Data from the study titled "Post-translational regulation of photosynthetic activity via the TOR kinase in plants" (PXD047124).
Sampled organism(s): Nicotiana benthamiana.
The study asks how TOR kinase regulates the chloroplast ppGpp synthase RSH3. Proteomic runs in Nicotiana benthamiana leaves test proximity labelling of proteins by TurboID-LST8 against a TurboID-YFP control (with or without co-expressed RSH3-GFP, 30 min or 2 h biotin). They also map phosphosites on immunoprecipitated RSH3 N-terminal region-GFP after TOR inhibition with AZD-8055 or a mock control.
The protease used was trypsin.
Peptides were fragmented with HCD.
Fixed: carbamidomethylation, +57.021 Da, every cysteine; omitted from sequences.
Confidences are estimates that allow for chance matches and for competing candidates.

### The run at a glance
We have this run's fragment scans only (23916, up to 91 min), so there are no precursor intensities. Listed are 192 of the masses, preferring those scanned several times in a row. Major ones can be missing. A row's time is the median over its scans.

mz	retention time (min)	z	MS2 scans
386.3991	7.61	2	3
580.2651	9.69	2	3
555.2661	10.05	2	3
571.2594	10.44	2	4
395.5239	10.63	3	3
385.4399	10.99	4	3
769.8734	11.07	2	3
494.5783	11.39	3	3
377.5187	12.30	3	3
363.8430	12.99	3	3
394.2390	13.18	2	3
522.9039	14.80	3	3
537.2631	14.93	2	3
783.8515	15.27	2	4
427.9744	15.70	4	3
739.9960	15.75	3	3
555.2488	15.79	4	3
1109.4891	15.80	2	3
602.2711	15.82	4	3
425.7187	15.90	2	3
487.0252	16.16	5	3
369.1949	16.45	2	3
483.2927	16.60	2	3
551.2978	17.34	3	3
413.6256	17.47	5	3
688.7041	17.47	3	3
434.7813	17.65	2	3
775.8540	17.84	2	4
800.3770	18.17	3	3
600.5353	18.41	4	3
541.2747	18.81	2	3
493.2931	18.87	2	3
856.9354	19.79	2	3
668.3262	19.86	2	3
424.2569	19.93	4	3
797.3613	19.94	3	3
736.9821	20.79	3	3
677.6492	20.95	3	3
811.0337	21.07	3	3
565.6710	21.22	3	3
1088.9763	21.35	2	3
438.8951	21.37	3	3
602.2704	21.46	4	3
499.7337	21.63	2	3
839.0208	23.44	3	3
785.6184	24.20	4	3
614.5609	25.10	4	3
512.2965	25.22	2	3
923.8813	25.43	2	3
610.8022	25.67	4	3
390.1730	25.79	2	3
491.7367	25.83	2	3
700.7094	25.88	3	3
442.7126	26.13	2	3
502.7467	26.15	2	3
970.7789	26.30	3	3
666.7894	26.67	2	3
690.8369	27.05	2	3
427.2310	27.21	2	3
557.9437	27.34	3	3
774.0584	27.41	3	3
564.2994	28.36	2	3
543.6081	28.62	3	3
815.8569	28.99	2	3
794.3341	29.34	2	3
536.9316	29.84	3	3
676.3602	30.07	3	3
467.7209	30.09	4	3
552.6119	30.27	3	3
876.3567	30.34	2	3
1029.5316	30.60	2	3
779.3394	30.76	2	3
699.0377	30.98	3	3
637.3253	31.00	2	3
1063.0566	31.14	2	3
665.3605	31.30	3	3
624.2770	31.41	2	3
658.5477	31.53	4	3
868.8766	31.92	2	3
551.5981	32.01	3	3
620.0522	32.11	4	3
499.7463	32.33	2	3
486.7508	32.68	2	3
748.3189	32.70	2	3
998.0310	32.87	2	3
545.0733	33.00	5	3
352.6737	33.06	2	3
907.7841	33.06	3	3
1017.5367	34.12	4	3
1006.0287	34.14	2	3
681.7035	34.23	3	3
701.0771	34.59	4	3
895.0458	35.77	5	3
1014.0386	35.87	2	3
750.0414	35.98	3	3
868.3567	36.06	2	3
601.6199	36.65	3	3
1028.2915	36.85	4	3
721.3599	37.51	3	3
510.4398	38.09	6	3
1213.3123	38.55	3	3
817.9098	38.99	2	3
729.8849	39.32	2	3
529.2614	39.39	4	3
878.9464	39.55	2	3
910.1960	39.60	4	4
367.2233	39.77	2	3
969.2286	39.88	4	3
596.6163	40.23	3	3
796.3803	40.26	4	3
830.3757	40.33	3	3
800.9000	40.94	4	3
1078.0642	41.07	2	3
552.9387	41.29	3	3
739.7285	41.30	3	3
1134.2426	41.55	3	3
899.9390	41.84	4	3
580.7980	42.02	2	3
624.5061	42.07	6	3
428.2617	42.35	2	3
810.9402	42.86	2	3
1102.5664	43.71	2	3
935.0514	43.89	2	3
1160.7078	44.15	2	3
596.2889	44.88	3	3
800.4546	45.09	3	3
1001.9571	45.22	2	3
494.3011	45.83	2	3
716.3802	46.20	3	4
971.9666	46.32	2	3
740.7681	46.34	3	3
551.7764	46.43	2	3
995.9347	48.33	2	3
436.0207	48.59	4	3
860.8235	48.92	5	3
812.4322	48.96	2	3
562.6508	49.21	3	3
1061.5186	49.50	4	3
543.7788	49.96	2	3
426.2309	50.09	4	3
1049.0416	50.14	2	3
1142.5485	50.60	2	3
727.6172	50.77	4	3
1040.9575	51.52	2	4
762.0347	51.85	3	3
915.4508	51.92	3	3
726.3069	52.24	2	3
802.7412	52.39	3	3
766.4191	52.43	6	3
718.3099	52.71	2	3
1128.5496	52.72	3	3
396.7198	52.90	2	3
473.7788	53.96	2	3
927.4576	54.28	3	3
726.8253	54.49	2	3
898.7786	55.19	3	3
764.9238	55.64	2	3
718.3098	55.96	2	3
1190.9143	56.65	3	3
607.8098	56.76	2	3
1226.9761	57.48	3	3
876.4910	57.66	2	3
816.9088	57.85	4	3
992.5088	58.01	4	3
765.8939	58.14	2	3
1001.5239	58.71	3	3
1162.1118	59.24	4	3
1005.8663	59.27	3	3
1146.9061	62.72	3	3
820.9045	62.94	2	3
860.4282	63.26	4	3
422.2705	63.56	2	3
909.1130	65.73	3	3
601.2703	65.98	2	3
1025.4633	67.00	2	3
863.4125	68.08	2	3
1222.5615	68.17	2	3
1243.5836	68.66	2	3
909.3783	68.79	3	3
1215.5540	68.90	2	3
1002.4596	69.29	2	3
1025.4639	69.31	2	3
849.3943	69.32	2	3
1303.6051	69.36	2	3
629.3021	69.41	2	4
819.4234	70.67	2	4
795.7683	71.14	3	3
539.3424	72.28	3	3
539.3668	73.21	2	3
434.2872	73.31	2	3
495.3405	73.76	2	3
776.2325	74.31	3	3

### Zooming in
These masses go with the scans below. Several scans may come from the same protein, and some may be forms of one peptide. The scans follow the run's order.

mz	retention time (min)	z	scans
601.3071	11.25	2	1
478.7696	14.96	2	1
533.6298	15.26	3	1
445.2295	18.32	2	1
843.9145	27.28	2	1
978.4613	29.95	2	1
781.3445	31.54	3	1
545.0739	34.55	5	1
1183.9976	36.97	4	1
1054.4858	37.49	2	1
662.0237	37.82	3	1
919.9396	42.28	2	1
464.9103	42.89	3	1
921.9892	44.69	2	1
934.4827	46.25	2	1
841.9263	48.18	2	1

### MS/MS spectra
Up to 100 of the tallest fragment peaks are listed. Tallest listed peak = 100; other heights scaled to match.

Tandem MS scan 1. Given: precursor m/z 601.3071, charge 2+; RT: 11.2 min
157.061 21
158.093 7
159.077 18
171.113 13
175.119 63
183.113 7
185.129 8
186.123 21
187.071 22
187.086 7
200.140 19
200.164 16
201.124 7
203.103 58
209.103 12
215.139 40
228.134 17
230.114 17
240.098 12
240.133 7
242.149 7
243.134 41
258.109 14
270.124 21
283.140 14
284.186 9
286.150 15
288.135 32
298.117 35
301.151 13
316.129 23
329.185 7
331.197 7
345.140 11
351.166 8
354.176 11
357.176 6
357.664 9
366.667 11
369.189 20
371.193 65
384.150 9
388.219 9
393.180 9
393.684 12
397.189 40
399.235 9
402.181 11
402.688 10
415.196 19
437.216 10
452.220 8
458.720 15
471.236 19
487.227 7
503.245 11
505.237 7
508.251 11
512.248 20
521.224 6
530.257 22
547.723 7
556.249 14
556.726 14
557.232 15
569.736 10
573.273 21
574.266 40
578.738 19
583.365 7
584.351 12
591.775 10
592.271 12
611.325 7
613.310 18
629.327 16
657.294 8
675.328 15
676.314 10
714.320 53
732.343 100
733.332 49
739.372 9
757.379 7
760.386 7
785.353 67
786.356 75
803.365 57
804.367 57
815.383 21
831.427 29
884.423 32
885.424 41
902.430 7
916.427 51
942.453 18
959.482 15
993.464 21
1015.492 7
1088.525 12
Proposed sequence: IEQVGTADGKPS
Probability correct: 99%
Source protein: peptidylprolyl isomerase (LOC104244745, A0A1U7YI72, Nicotiana sylvestris)
Interpreted peaks: 732.343 [y8], 371.193 [b3], 203.103 [y2], 243.134 [b2], 215.139 [a2], 831.427 [y9], 471.236 [y10-H2O 2+], 942.453 [y10-NH3], 230.114 [internal GTA], 675.328 [y7], 959.482 [y10], 301.151 [internal DGK], 1088.525 [y11], 503.245 [y5], 345.140 [internal GTAD], 388.219 [y4], 331.197 [y3], 357.176 [internal EQV]

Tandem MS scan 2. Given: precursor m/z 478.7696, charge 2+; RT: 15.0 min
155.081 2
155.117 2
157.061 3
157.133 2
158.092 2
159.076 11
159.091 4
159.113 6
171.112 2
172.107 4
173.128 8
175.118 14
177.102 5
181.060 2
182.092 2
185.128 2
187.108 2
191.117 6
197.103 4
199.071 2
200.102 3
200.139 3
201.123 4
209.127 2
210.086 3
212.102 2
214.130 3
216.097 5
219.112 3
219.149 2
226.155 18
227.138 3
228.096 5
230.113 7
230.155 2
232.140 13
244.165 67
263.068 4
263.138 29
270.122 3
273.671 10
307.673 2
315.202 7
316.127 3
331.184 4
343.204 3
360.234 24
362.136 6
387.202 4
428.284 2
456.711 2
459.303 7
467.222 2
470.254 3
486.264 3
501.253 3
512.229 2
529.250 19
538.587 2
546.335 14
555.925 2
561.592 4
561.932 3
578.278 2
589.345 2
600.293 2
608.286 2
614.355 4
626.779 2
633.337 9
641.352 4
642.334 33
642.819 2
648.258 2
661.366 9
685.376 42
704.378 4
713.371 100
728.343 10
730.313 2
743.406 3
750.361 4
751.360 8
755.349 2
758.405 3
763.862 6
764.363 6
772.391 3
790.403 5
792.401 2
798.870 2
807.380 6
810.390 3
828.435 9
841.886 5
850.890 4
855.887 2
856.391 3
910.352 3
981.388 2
Proposed sequence: GRWELAPK
Probability correct: 90%
Source protein: Large ribosomal subunit protein bL34c (LOC104243819, A0A1U7YDR0, Nicotiana sylvestris)
Interpreted peaks: 713.371 [b6], 244.165 [y2], 685.376 [a6], 642.334 [b5], 529.250 [b4], 226.155 [y2-H2O], 315.202 [y3], 197.103 [b2-NH3], 159.091 [imm W], 214.130 [b2], 743.406 [y6], 501.253 [a4], 470.254 [precursor-NH3 2+], 227.138 [y2-NH3], 428.284 [y4], 512.229 [b4-NH3]

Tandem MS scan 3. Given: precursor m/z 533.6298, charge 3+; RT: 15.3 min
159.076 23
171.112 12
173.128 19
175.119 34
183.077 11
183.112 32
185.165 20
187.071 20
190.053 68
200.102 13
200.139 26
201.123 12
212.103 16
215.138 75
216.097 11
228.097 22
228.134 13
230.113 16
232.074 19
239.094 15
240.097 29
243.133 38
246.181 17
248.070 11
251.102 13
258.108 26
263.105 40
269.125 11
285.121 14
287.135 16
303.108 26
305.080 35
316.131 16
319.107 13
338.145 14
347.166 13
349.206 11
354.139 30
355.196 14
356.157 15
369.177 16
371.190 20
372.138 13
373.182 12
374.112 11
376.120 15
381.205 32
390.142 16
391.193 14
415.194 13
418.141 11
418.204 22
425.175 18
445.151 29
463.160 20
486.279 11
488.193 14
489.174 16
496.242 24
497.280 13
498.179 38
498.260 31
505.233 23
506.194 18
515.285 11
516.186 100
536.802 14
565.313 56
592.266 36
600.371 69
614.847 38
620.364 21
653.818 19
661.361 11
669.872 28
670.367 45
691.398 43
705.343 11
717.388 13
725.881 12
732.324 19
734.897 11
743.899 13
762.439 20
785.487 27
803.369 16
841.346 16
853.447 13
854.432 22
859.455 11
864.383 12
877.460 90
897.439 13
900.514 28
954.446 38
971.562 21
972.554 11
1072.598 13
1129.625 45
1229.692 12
Against scan 1, the neutral mass is about 397.27 Da heavier. Shared peaks include scan 1's b2 and b3. Shifted by that mass: scan 1's y2 to 600.371 (y6 here), y4 to 785.487 (y8 here), y5 to 900.514 (y9 here), y7 to 1072.598 (y11 here), y8 to 1129.625 (y12 here).
Proposed sequence: IEQVGTADGKPSGLVK
Probability correct: 99%
Source protein: peptidylprolyl isomerase (LOC104244745, A0A1U7YI72, Nicotiana sylvestris)
Interpreted peaks: 215.138 [a2], 600.371 [y6], 565.313 [y12 2+], 1129.625 [y12], 670.367 [y14-NH3 2+], 243.133 [b2], 614.847 [y13 2+], 669.872 [y14-H2O 2+], 900.514 [y9], 785.487 [y8], 371.190 [b3], 246.181 [y2], 230.113 [internal GTA], 212.103 [internal GTA-H2O], 536.802 [y11 2+], 355.196 [internal PSGL], 1072.598 [y11], 486.279 [y10 2+]

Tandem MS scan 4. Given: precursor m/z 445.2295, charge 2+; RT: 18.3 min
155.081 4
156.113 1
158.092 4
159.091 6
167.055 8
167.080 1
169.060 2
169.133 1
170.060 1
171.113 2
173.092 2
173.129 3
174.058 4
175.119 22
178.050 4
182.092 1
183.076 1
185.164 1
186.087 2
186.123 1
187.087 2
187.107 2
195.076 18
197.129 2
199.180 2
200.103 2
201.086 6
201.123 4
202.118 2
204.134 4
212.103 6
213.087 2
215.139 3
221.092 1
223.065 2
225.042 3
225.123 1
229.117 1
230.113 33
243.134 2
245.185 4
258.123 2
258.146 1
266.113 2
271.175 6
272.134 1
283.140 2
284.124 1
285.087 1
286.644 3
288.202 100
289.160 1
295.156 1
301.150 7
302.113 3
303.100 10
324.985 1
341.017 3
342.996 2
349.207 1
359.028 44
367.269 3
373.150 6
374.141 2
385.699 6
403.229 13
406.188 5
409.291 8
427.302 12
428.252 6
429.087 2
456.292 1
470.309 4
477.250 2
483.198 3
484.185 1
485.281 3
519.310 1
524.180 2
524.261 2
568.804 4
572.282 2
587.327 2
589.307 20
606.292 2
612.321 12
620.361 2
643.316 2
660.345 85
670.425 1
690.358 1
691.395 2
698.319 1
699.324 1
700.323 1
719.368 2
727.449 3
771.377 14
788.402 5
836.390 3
Proposed sequence: TQAWDIR
Probability correct: 99%
Source protein: 50S ribosomal protein 6, chloroplastic (LOC104214333, A0A1U7V7B4, Nicotiana sylvestris)
Interpreted peaks: 288.202 [y2], 660.345 [y5], 230.113 [b2], 175.119 [y1], 589.307 [y4], 771.377 [y6-NH3], 403.229 [y3], 301.150 [b3], 385.699 [y6-H2O 2+], 159.091 [imm W], 271.175 [y2-NH3], 373.150 [internal AWD], 212.103 [b2-H2O], 788.402 [y6], 158.092 [y1-NH3], 201.123 [internal DI-CO], 286.644 [y4-NH3 2+], 302.113 [internal WD], 202.118 [a2], 200.103 [internal QA], 213.087 [b2-NH3], 283.140 [b3-H2O], 572.282 [y4-NH3], 258.123 [internal AW], 643.316 [y5-NH3], 229.117 [internal DI], 295.156 [y4 2+], 698.319 [b6-NH3], 284.124 [b3-NH3]

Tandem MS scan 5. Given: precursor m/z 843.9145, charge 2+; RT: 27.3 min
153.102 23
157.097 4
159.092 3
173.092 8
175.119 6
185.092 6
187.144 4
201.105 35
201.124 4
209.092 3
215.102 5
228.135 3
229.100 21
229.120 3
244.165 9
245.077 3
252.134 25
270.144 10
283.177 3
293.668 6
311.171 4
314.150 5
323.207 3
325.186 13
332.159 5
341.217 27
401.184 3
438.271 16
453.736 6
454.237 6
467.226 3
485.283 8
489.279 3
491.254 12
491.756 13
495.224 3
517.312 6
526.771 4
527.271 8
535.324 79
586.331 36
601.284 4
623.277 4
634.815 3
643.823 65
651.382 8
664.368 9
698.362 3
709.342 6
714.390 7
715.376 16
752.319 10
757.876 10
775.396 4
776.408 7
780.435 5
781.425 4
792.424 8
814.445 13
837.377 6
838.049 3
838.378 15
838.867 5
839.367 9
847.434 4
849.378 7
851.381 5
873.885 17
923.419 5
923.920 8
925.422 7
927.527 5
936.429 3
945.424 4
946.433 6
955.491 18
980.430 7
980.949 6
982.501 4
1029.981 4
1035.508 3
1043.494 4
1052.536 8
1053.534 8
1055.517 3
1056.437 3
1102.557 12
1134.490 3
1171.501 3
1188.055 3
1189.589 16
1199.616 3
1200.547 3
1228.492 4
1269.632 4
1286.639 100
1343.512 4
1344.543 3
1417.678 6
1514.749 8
Proposed sequence: ATPMPSFYQEPPPPK
Probability correct: 99%
Source protein: Histone H1-I-like isoform X1 (LOC104248804, A0A1U7YXH1, Nicotiana sylvestris)
Interpreted peaks: 1286.639 [y11], 535.324 [y5], 643.823 [y11 2+], 201.105 [internal PM-CO], 341.217 [y3], 252.134 [b3-H2O], 229.100 [internal PM], 955.491 [y8], 438.271 [y4], 1189.589 [y10], 1102.557 [y9], 752.319 [internal PSFYQE], 270.144 [b3], 757.876 [y13 2+], 244.165 [y2], 664.368 [y6], 792.424 [y7], 1514.749 [y13], 173.092 [b2], 185.092 [internal PS], 1417.678 [y12], 709.342 [y12 2+], 314.150 [internal PSF-H2O], 332.159 [internal PSF], 157.097 [internal PS-CO], 775.396 [y7-NH3], 1134.490 [b10-H2O], 323.207 [y3-H2O], 634.815 [y11-H2O 2+], 495.224 [internal PSFY], 401.184 [b4]

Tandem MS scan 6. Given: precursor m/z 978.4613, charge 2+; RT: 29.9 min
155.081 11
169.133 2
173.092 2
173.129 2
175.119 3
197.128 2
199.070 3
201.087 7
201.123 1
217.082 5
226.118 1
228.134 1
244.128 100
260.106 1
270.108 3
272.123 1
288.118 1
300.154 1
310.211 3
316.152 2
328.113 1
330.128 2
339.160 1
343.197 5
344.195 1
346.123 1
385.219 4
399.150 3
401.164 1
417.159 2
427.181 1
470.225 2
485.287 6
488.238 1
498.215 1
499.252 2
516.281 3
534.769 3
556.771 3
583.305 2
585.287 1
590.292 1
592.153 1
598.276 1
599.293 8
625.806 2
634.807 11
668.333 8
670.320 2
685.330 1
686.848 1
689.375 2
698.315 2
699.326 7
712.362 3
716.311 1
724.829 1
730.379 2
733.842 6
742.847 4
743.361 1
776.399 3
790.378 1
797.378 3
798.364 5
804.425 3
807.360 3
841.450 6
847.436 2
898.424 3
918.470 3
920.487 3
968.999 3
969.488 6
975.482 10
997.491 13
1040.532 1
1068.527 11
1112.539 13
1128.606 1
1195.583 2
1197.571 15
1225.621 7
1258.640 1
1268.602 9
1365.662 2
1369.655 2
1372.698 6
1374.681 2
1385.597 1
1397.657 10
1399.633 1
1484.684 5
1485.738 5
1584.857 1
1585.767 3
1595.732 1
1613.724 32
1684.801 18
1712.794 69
Proposed sequence: LDRPADETVAEAESEVPGA
Probability correct: 75%
Interpreted peaks: 244.128 [y3], 1712.794 [b16], 1613.724 [b15], 1684.801 [a16], 1197.571 [b11], 997.491 [b9], 155.081 [internal PG], 634.807 [b12 2+], 1068.527 [b10], 1397.657 [b13], 1268.602 [b12], 599.293 [b11 2+], 668.333 [b6], 699.326 [b13 2+], 201.087 [internal AE], 733.842 [b14-H2O 2+], 798.364 [b15-H2O 2+], 343.197 [y4], 217.082 [internal ES], 1484.684 [b14], 742.847 [b14 2+], 385.219 [b3], 797.378 [b7], 898.424 [b8], 534.769 [b10 2+], 807.360 [b15 2+], 270.108 [internal AES-H2O], 199.070 [internal ES-H2O], 169.133 [internal VP-CO], 197.128 [internal VP], 625.806 [b12-H2O 2+], 417.159 [internal ADET], 1369.655 [a13], 316.152 [internal SEV], 330.128 [internal EAE], 173.092 [internal AE-CO], 499.252 [b9 2+], 328.113 [internal DET-H2O], 272.123 [internal AEA], 1040.532 [a10], 226.118 [y3-H2O], 288.118 [internal AES], 1595.732 [b15-H2O], 1385.597 [y14-H2O], 346.123 [internal DET], 201.123 [a2], 401.164 [internal AEAE], 300.154 [internal VAE]

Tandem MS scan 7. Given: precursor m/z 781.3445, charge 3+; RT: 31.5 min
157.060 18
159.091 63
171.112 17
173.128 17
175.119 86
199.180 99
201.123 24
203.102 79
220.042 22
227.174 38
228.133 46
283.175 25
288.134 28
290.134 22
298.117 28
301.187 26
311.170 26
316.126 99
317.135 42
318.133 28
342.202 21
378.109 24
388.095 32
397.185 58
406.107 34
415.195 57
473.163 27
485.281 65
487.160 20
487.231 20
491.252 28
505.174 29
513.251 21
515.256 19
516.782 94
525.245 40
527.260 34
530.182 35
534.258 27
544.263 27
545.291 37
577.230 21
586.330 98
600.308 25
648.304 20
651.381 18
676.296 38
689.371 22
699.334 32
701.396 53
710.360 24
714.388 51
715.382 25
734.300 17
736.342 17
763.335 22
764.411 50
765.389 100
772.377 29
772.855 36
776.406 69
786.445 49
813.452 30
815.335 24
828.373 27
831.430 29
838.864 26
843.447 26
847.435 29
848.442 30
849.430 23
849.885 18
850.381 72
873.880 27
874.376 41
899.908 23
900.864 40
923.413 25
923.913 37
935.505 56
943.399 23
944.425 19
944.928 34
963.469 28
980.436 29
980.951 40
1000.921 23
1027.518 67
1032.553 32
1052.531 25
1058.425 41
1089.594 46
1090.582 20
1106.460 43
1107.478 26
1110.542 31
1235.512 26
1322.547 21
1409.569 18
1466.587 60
Proposed sequence: IIDSLGNYGSSEYDEWSNHR
Probability correct: 90%
Source protein: Proteasome activator subunit 4 isoform X1 (LOC104214177, A0A1U7VIF7, Nicotiana sylvestris)
Interpreted peaks: 199.180 [a2], 175.119 [y1], 159.091 [imm W], 1466.587 [y12], 1106.460 [y8], 1058.425 [y18 2+], 900.864 [y15 2+], 227.174 [b2], 699.334 [y5], 828.373 [y6], 1235.512 [y9], 815.335 [y13 2+], 943.399 [y7], 1000.921 [y17 2+], 1322.547 [y10], 342.202 [b3], 513.251 [y4], 1409.569 [y11]

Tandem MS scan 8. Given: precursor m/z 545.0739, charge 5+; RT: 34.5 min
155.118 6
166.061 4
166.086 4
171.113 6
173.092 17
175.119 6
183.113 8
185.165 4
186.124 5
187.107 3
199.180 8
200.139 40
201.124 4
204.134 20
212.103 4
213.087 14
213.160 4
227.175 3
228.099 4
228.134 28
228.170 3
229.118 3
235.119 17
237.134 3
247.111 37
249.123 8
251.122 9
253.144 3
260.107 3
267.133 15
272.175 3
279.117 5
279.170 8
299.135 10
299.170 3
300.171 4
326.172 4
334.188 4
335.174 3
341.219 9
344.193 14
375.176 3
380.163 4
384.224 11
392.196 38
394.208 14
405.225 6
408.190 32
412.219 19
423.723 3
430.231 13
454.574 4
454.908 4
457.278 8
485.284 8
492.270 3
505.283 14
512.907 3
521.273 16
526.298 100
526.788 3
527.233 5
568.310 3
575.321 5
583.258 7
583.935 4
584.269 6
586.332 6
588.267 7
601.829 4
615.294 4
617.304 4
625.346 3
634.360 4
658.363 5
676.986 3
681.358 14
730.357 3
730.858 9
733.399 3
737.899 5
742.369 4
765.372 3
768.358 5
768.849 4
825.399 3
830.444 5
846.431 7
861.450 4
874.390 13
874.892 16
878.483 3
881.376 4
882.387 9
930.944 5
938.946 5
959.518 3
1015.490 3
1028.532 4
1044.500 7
Proposed sequence: no peptide assigned

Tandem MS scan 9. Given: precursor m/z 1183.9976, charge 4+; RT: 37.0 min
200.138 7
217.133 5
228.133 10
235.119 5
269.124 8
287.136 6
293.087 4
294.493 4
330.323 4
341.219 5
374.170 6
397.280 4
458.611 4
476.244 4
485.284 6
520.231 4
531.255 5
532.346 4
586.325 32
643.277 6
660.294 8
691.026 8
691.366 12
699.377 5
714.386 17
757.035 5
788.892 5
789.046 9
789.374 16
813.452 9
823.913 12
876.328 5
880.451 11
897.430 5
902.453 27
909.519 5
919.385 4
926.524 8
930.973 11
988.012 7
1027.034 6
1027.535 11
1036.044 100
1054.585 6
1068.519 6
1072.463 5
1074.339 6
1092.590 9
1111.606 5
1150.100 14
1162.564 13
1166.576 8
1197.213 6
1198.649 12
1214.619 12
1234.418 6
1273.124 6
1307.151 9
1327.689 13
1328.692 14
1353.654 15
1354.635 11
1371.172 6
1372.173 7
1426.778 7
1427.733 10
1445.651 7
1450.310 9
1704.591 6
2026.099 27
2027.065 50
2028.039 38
Proposed sequence: unidentified

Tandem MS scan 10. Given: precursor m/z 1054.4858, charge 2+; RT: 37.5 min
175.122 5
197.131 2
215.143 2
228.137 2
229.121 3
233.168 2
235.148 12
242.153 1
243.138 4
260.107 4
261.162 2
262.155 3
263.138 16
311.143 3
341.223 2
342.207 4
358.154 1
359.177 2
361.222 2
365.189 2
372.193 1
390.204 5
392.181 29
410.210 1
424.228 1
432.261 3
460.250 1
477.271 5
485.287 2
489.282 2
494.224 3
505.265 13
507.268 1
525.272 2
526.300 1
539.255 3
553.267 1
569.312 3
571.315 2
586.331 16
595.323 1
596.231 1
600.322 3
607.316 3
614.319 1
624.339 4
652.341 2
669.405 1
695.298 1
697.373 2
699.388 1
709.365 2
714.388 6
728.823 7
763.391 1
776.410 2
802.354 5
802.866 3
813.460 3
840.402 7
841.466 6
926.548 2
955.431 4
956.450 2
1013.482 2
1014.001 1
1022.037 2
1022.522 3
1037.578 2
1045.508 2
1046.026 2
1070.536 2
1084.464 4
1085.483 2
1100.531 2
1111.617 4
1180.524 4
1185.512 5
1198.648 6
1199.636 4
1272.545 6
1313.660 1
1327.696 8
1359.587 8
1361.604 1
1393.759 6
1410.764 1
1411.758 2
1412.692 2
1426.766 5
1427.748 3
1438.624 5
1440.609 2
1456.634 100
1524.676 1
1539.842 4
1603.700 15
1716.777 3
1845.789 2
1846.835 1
Proposed sequence: YVELFPSSTEDMNYAVSR
Probability correct: 99%
Source protein: Uncharacterized protein LOC107762413 (LOC107762413, A0A1S3X919, Nicotiana tabacum)
Interpreted peaks: 1456.634 [y13], 392.181 [b3], 263.138 [b2], 1603.700 [y14], 505.265 [b4], 235.148 [a2], 1359.587 [y12], 840.402 [y7], 728.823 [y13 2+], 1272.545 [y11], 1185.512 [y10], 390.204 [internal ELF], 1438.624 [y13-H2O], 477.271 [a4], 802.354 [y14 2+], 175.122 [y1], 624.339 [a5], 955.431 [y8], 1084.464 [y9], 432.261 [y4], 1716.777 [y15], 262.155 [y2], 652.341 [b5], 709.365 [y6], 361.222 [y3], 261.162 [internal LF], 1846.835 [b16], 595.323 [y5], 372.193 [internal ELF-H2O]

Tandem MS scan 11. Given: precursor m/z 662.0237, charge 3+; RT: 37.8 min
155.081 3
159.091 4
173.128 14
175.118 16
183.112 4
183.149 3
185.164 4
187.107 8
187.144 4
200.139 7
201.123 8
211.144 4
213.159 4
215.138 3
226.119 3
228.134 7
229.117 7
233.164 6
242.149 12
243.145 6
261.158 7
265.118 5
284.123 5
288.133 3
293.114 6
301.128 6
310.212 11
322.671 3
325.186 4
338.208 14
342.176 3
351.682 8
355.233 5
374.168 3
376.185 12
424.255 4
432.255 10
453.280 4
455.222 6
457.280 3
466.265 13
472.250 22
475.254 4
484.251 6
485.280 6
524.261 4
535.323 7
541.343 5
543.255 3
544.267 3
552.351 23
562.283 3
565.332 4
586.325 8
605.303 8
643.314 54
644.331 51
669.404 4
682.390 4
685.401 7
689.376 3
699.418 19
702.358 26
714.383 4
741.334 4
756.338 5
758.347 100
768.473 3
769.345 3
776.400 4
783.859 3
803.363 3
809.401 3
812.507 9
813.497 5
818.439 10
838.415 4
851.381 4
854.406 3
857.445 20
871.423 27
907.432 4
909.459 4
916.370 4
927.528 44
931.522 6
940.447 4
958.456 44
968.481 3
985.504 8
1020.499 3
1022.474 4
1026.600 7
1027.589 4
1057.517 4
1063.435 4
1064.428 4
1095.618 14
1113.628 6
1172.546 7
Proposed sequence: KNPLVFLDVSIDGNPAER
Probability correct: 99%
Source protein: peptidylprolyl isomerase (LOC104244745, A0A1U7YI72, Nicotiana sylvestris)
Interpreted peaks: 758.347 [y7], 643.314 [y6], 927.528 [b8], 958.456 [y9], 871.423 [y8], 552.351 [b5], 472.250 [y4], 699.418 [b6], 175.118 [y1], 173.128 [internal SI-CO], 1095.618 [b10-H2O], 376.185 [internal FLD], 310.212 [internal PLV], 812.507 [b7], 187.107 [internal VS], 201.123 [internal SI], 229.117 [internal LD], 261.158 [internal FL], 535.323 [b5-NH3], 1026.600 [b9], 1172.546 [y11], 233.164 [internal FL-CO], 1113.628 [b10], 243.145 [b2], 455.222 [y4-NH3], 682.390 [b6-NH3], 183.112 [internal SI-H2O], 1057.517 [y10], 211.144 [internal PL], 185.164 [internal LV-CO], 475.254 [internal VFLD], 325.186 [internal NPL], 453.280 [b4], 424.255 [internal NPLV], 940.447 [y9-H2O], 213.159 [internal LV], 457.280 [internal PLVF], 226.119 [b2-NH3], 183.149 [internal PL-CO], 854.406 [y8-NH3]

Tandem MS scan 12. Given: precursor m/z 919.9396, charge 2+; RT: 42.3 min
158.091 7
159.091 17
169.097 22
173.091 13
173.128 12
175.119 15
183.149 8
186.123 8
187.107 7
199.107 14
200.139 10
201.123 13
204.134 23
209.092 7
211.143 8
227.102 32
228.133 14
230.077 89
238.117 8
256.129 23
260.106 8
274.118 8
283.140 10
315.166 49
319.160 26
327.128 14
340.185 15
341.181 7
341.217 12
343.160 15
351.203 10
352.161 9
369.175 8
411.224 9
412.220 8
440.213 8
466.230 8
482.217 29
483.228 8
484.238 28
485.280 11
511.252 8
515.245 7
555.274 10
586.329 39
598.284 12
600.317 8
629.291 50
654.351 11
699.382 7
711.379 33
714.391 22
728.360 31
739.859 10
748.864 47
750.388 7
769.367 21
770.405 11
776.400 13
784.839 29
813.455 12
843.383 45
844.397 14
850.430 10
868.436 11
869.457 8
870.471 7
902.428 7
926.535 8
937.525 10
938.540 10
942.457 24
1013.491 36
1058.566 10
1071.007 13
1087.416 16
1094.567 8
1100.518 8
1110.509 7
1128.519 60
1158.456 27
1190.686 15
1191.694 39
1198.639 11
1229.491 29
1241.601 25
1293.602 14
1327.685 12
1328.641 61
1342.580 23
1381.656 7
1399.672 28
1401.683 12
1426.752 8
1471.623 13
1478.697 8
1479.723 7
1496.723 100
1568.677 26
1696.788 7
Proposed sequence: GGDLPASLDAVDVFYDGK
Probability correct: 99%
Source protein: Thiamine biosynthetic bifunctional enzyme TH1, chloroplastic (LOC107817826, A0A1S4CDG9, Nicotiana tabacum)
Interpreted peaks: 1496.723 [y14], 230.077 [b3], 1328.641 [y12], 1128.519 [y10], 629.291 [y5], 315.166 [a4], 748.864 [y14 2+], 843.383 [y7], 1013.491 [y9], 728.360 [y6], 484.238 [internal PASLD], 1399.672 [y13], 319.160 [y3], 1241.601 [y11], 942.457 [y8], 256.129 [internal PAS], 204.134 [y2], 169.097 [internal PA], 343.160 [b4], 201.123 [internal SL], 173.128 [internal SL-CO], 598.284 [b7], 555.274 [internal PASLDA], 739.859 [y14-H2O 2+], 412.220 [a5], 238.117 [internal PAS-H2O], 183.149 [internal LP-CO], 440.213 [b5], 186.123 [y2-H2O], 211.143 [internal LP], 511.252 [b6], 1381.656 [y13-H2O], 1110.509 [y10-H2O], 187.107 [y2-NH3]

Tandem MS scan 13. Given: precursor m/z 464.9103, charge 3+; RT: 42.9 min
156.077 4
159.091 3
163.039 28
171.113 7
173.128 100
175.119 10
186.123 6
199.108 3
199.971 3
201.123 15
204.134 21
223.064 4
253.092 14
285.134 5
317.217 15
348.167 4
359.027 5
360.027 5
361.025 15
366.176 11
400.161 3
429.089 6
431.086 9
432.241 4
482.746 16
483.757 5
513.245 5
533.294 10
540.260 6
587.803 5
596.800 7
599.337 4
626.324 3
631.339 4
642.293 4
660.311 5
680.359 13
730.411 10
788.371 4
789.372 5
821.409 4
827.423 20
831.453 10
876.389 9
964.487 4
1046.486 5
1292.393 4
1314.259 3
Proposed sequence: SLLDHFFTDLGK
Probability correct: 99%
Source protein: Dynamin-related protein 5A (LOC104214162, A0A1U7V1G4, Nicotiana sylvestris)
Interpreted peaks: 173.128 [a2], 204.134 [y2], 827.423 [y7], 482.746 [y8 2+], 317.217 [y3], 201.123 [b2], 253.092 [internal DH], 680.359 [y6], 366.176 [internal LDH], 533.294 [y5], 596.800 [y10 2+], 171.113 [internal LG], 186.123 [y2-H2O], 540.260 [y9 2+], 587.803 [y10-H2O 2+], 285.134 [internal HF], 513.245 [internal LDHF], 964.487 [y8], 432.241 [y4], 400.161 [internal DHF]

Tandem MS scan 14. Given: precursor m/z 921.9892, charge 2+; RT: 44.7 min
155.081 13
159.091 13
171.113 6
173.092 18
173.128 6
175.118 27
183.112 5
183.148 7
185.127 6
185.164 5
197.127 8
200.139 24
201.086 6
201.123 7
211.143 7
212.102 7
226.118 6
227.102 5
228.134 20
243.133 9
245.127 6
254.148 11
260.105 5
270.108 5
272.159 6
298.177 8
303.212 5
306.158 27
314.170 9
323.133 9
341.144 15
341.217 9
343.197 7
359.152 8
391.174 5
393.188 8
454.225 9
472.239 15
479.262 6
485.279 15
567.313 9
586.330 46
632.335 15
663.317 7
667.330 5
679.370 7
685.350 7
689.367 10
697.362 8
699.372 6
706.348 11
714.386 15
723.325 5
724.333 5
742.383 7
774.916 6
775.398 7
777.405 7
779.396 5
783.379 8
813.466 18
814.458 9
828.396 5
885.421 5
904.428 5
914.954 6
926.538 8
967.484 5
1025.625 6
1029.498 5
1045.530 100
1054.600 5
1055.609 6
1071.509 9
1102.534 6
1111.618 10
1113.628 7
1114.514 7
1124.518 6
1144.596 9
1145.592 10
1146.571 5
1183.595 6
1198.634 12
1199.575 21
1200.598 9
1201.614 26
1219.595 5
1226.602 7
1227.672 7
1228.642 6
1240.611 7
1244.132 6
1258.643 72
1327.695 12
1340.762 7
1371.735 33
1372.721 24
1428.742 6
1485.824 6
Proposed sequence: EASALLGGVPLETIADMR
Probability correct: 99%
Source protein: Thiamine biosynthetic bifunctional enzyme TH1, chloroplastic (LOC107817826, A0A1S4CDG9, Nicotiana tabacum)
Interpreted peaks: 1045.530 [y9], 1258.643 [y12], 1371.735 [y13], 175.118 [y1], 306.158 [y2], 1201.614 [y11], 228.134 [internal LGG], 173.092 [a2], 341.144 [b4-H2O], 472.239 [b5], 254.148 [internal GVP], 706.348 [y6], 1145.592 [y10 M+1], 1144.596 [y10], 341.217 [internal LLGG], 567.313 [b6-H2O], 454.225 [b5-H2O], 359.152 [b4], 343.197 [internal ASAL], 1183.595 [y11-H2O], 699.372 [b8], 272.159 [internal SAL], 201.086 [b2], 270.108 [b3-H2O]

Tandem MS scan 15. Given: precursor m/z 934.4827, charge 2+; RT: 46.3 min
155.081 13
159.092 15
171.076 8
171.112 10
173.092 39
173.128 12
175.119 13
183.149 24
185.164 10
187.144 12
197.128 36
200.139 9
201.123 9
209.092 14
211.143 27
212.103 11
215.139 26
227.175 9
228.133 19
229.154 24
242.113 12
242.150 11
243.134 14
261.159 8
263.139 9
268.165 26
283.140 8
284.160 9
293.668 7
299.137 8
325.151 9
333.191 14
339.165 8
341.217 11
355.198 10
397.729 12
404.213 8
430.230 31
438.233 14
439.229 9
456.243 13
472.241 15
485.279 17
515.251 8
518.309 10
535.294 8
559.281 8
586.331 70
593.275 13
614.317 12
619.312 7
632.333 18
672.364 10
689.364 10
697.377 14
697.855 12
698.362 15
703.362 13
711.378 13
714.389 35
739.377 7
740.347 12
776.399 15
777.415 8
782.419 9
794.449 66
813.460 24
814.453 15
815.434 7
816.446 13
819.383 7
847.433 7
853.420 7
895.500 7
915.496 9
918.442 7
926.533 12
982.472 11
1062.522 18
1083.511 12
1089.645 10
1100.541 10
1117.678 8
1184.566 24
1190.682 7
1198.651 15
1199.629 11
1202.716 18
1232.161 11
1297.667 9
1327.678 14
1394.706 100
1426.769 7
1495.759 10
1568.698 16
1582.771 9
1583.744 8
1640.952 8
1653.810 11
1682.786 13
Proposed sequence: LTASTPLTTELFMEWK
Probability correct: 99%
Source protein: Zinc finger CCCH domain-containing protein 11-like isoform X1 (LOC104236454, A0A1U7XCS9, Nicotiana sylvestris)
Interpreted peaks: 1394.706 [y11], 197.128 [b2-H2O], 215.139 [b2], 268.165 [b3-H2O], 1184.566 [y9], 698.362 [y11 2+ M+1], 159.092 [imm W], 333.191 [y2], 593.275 [y4], 456.243 [b5-H2O], 697.855 [y11 2+], 187.144 [a2], 1083.511 [y8], 740.347 [y5], 982.472 [y7], 1653.810 [y14], 355.198 [b4-H2O], 1495.759 [y12], 1582.771 [y13], 1297.667 [y10], 739.377 [y12-H2O 2+], 853.420 [y6]

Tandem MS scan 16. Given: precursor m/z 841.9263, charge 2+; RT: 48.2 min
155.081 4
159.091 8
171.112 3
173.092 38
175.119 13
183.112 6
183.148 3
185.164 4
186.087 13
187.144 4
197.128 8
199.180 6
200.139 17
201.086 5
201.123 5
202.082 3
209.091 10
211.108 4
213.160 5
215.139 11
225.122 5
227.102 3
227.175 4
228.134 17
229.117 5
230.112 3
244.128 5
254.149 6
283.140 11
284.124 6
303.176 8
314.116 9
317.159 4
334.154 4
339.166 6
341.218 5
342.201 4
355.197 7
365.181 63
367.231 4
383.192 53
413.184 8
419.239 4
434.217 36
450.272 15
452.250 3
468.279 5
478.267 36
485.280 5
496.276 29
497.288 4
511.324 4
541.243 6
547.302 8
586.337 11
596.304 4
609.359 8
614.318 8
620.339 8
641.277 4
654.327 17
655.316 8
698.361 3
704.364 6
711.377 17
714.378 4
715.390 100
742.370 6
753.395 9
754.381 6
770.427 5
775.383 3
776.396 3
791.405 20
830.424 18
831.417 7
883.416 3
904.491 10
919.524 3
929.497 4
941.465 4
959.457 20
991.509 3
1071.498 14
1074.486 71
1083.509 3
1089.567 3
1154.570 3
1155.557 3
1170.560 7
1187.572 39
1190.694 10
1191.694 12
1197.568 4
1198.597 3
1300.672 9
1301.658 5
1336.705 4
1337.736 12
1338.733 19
Proposed sequence: [Gln->pyro-Glu]-QLGTLLDEDPAIMQR
Probability correct: 99%
Source protein: Dynamin-related protein 5A (LOC104214162, A0A1U7V1G4, Nicotiana sylvestris)
Interpreted peaks: 715.390 [y6], 1074.486 [y9], 365.181 [b4-H2O], 383.192 [b4], 1187.572 [y10], 434.217 [y3], 478.267 [b5-H2O], 496.276 [b5], 959.457 [y8], 830.424 [y7], 175.119 [y1], 215.139 [internal TL], 197.128 [a2], 609.359 [b6], 547.302 [y4], 303.176 [y2], 355.197 [a4], 254.149 [a3], 199.180 [internal LL-CO], 284.124 [internal DPA], 468.279 [a5], 201.123 [internal LD-CO], 229.117 [internal LD], 225.122 [b2], 227.175 [internal LL], 342.201 [internal LLD], 187.144 [internal TL-CO], 171.112 [internal LG], 698.361 [y6-NH3]

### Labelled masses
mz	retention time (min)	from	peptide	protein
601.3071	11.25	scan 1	IEQVGTADGKPS	peptidylprolyl isomerase (A0A1U7YI72)
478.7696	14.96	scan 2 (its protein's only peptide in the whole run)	GRWELAPK	Large ribosomal subunit protein bL34c (A0A1U7YDR0) (rests on one peptide)
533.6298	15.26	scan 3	IEQVGTADGKPSGLVK	peptidylprolyl isomerase (A0A1U7YI72)
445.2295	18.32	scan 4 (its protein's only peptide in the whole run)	TQAWDIR	50S ribosomal protein 6, chloroplastic (A0A1U7V7B4) (rests on one peptide)
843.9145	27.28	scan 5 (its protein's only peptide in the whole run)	ATPMPSFYQEPPPPK	Histone H1-I-like isoform X1 (A0A1U7YXH1) (rests on one peptide)
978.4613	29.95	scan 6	LDRPADETVAEAESEVPGA (uncertain)	-
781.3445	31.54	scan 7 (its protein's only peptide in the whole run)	IIDSLGNYGSSEYDEWSNHR	Proteasome activator subunit 4 isoform X1 (A0A1U7VIF7) (rests on one peptide)
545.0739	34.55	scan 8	not assigned	-
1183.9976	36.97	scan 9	not assigned	-
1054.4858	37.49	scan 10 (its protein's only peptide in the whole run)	YVELFPSSTEDMNYAVSR	Uncharacterized protein LOC107762413 (A0A1S3X919) (rests on one peptide)
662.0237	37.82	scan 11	KNPLVFLDVSIDGNPAER	peptidylprolyl isomerase (A0A1U7YI72)
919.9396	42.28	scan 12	GGDLPASLDAVDVFYDGK	Thiamine biosynthetic bifunctional enzyme TH1, chloroplastic (A0A1S4CDG9)
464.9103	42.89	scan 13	SLLDHFFTDLGK	Dynamin-related protein 5A (A0A1U7V1G4)
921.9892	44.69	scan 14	EASALLGGVPLETIADMR	Thiamine biosynthetic bifunctional enzyme TH1, chloroplastic (A0A1S4CDG9)
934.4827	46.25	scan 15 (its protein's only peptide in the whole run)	LTASTPLTTELFMEWK	Zinc finger CCCH domain-containing protein 11-like isoform X1 (A0A1U7XCS9) (rests on one peptide)
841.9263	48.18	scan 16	[Gln->pyro-Glu]-QLGTLLDEDPAIMQR	Dynamin-related protein 5A (A0A1U7V1G4)

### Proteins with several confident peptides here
- Scans 1, 3 and 11: 3 peptides of peptidylprolyl isomerase (LOC104244745, A0A1U7YI72, Nicotiana sylvestris). These scans cover residues 5-22 and 153-168 of its 660 residues.
- Scans 12 and 14: 2 peptides of Thiamine biosynthetic bifunctional enzyme TH1, chloroplastic (LOC107817826, A0A1S4CDG9, Nicotiana tabacum). These scans cover residues 224-241 and 259-276 of its 572 residues.
- Scans 13 and 16: 2 peptides of Dynamin-related protein 5A (LOC104214162, A0A1U7V1G4, Nicotiana sylvestris). These scans cover residues 554-565 and 570-584 of its 609 residues.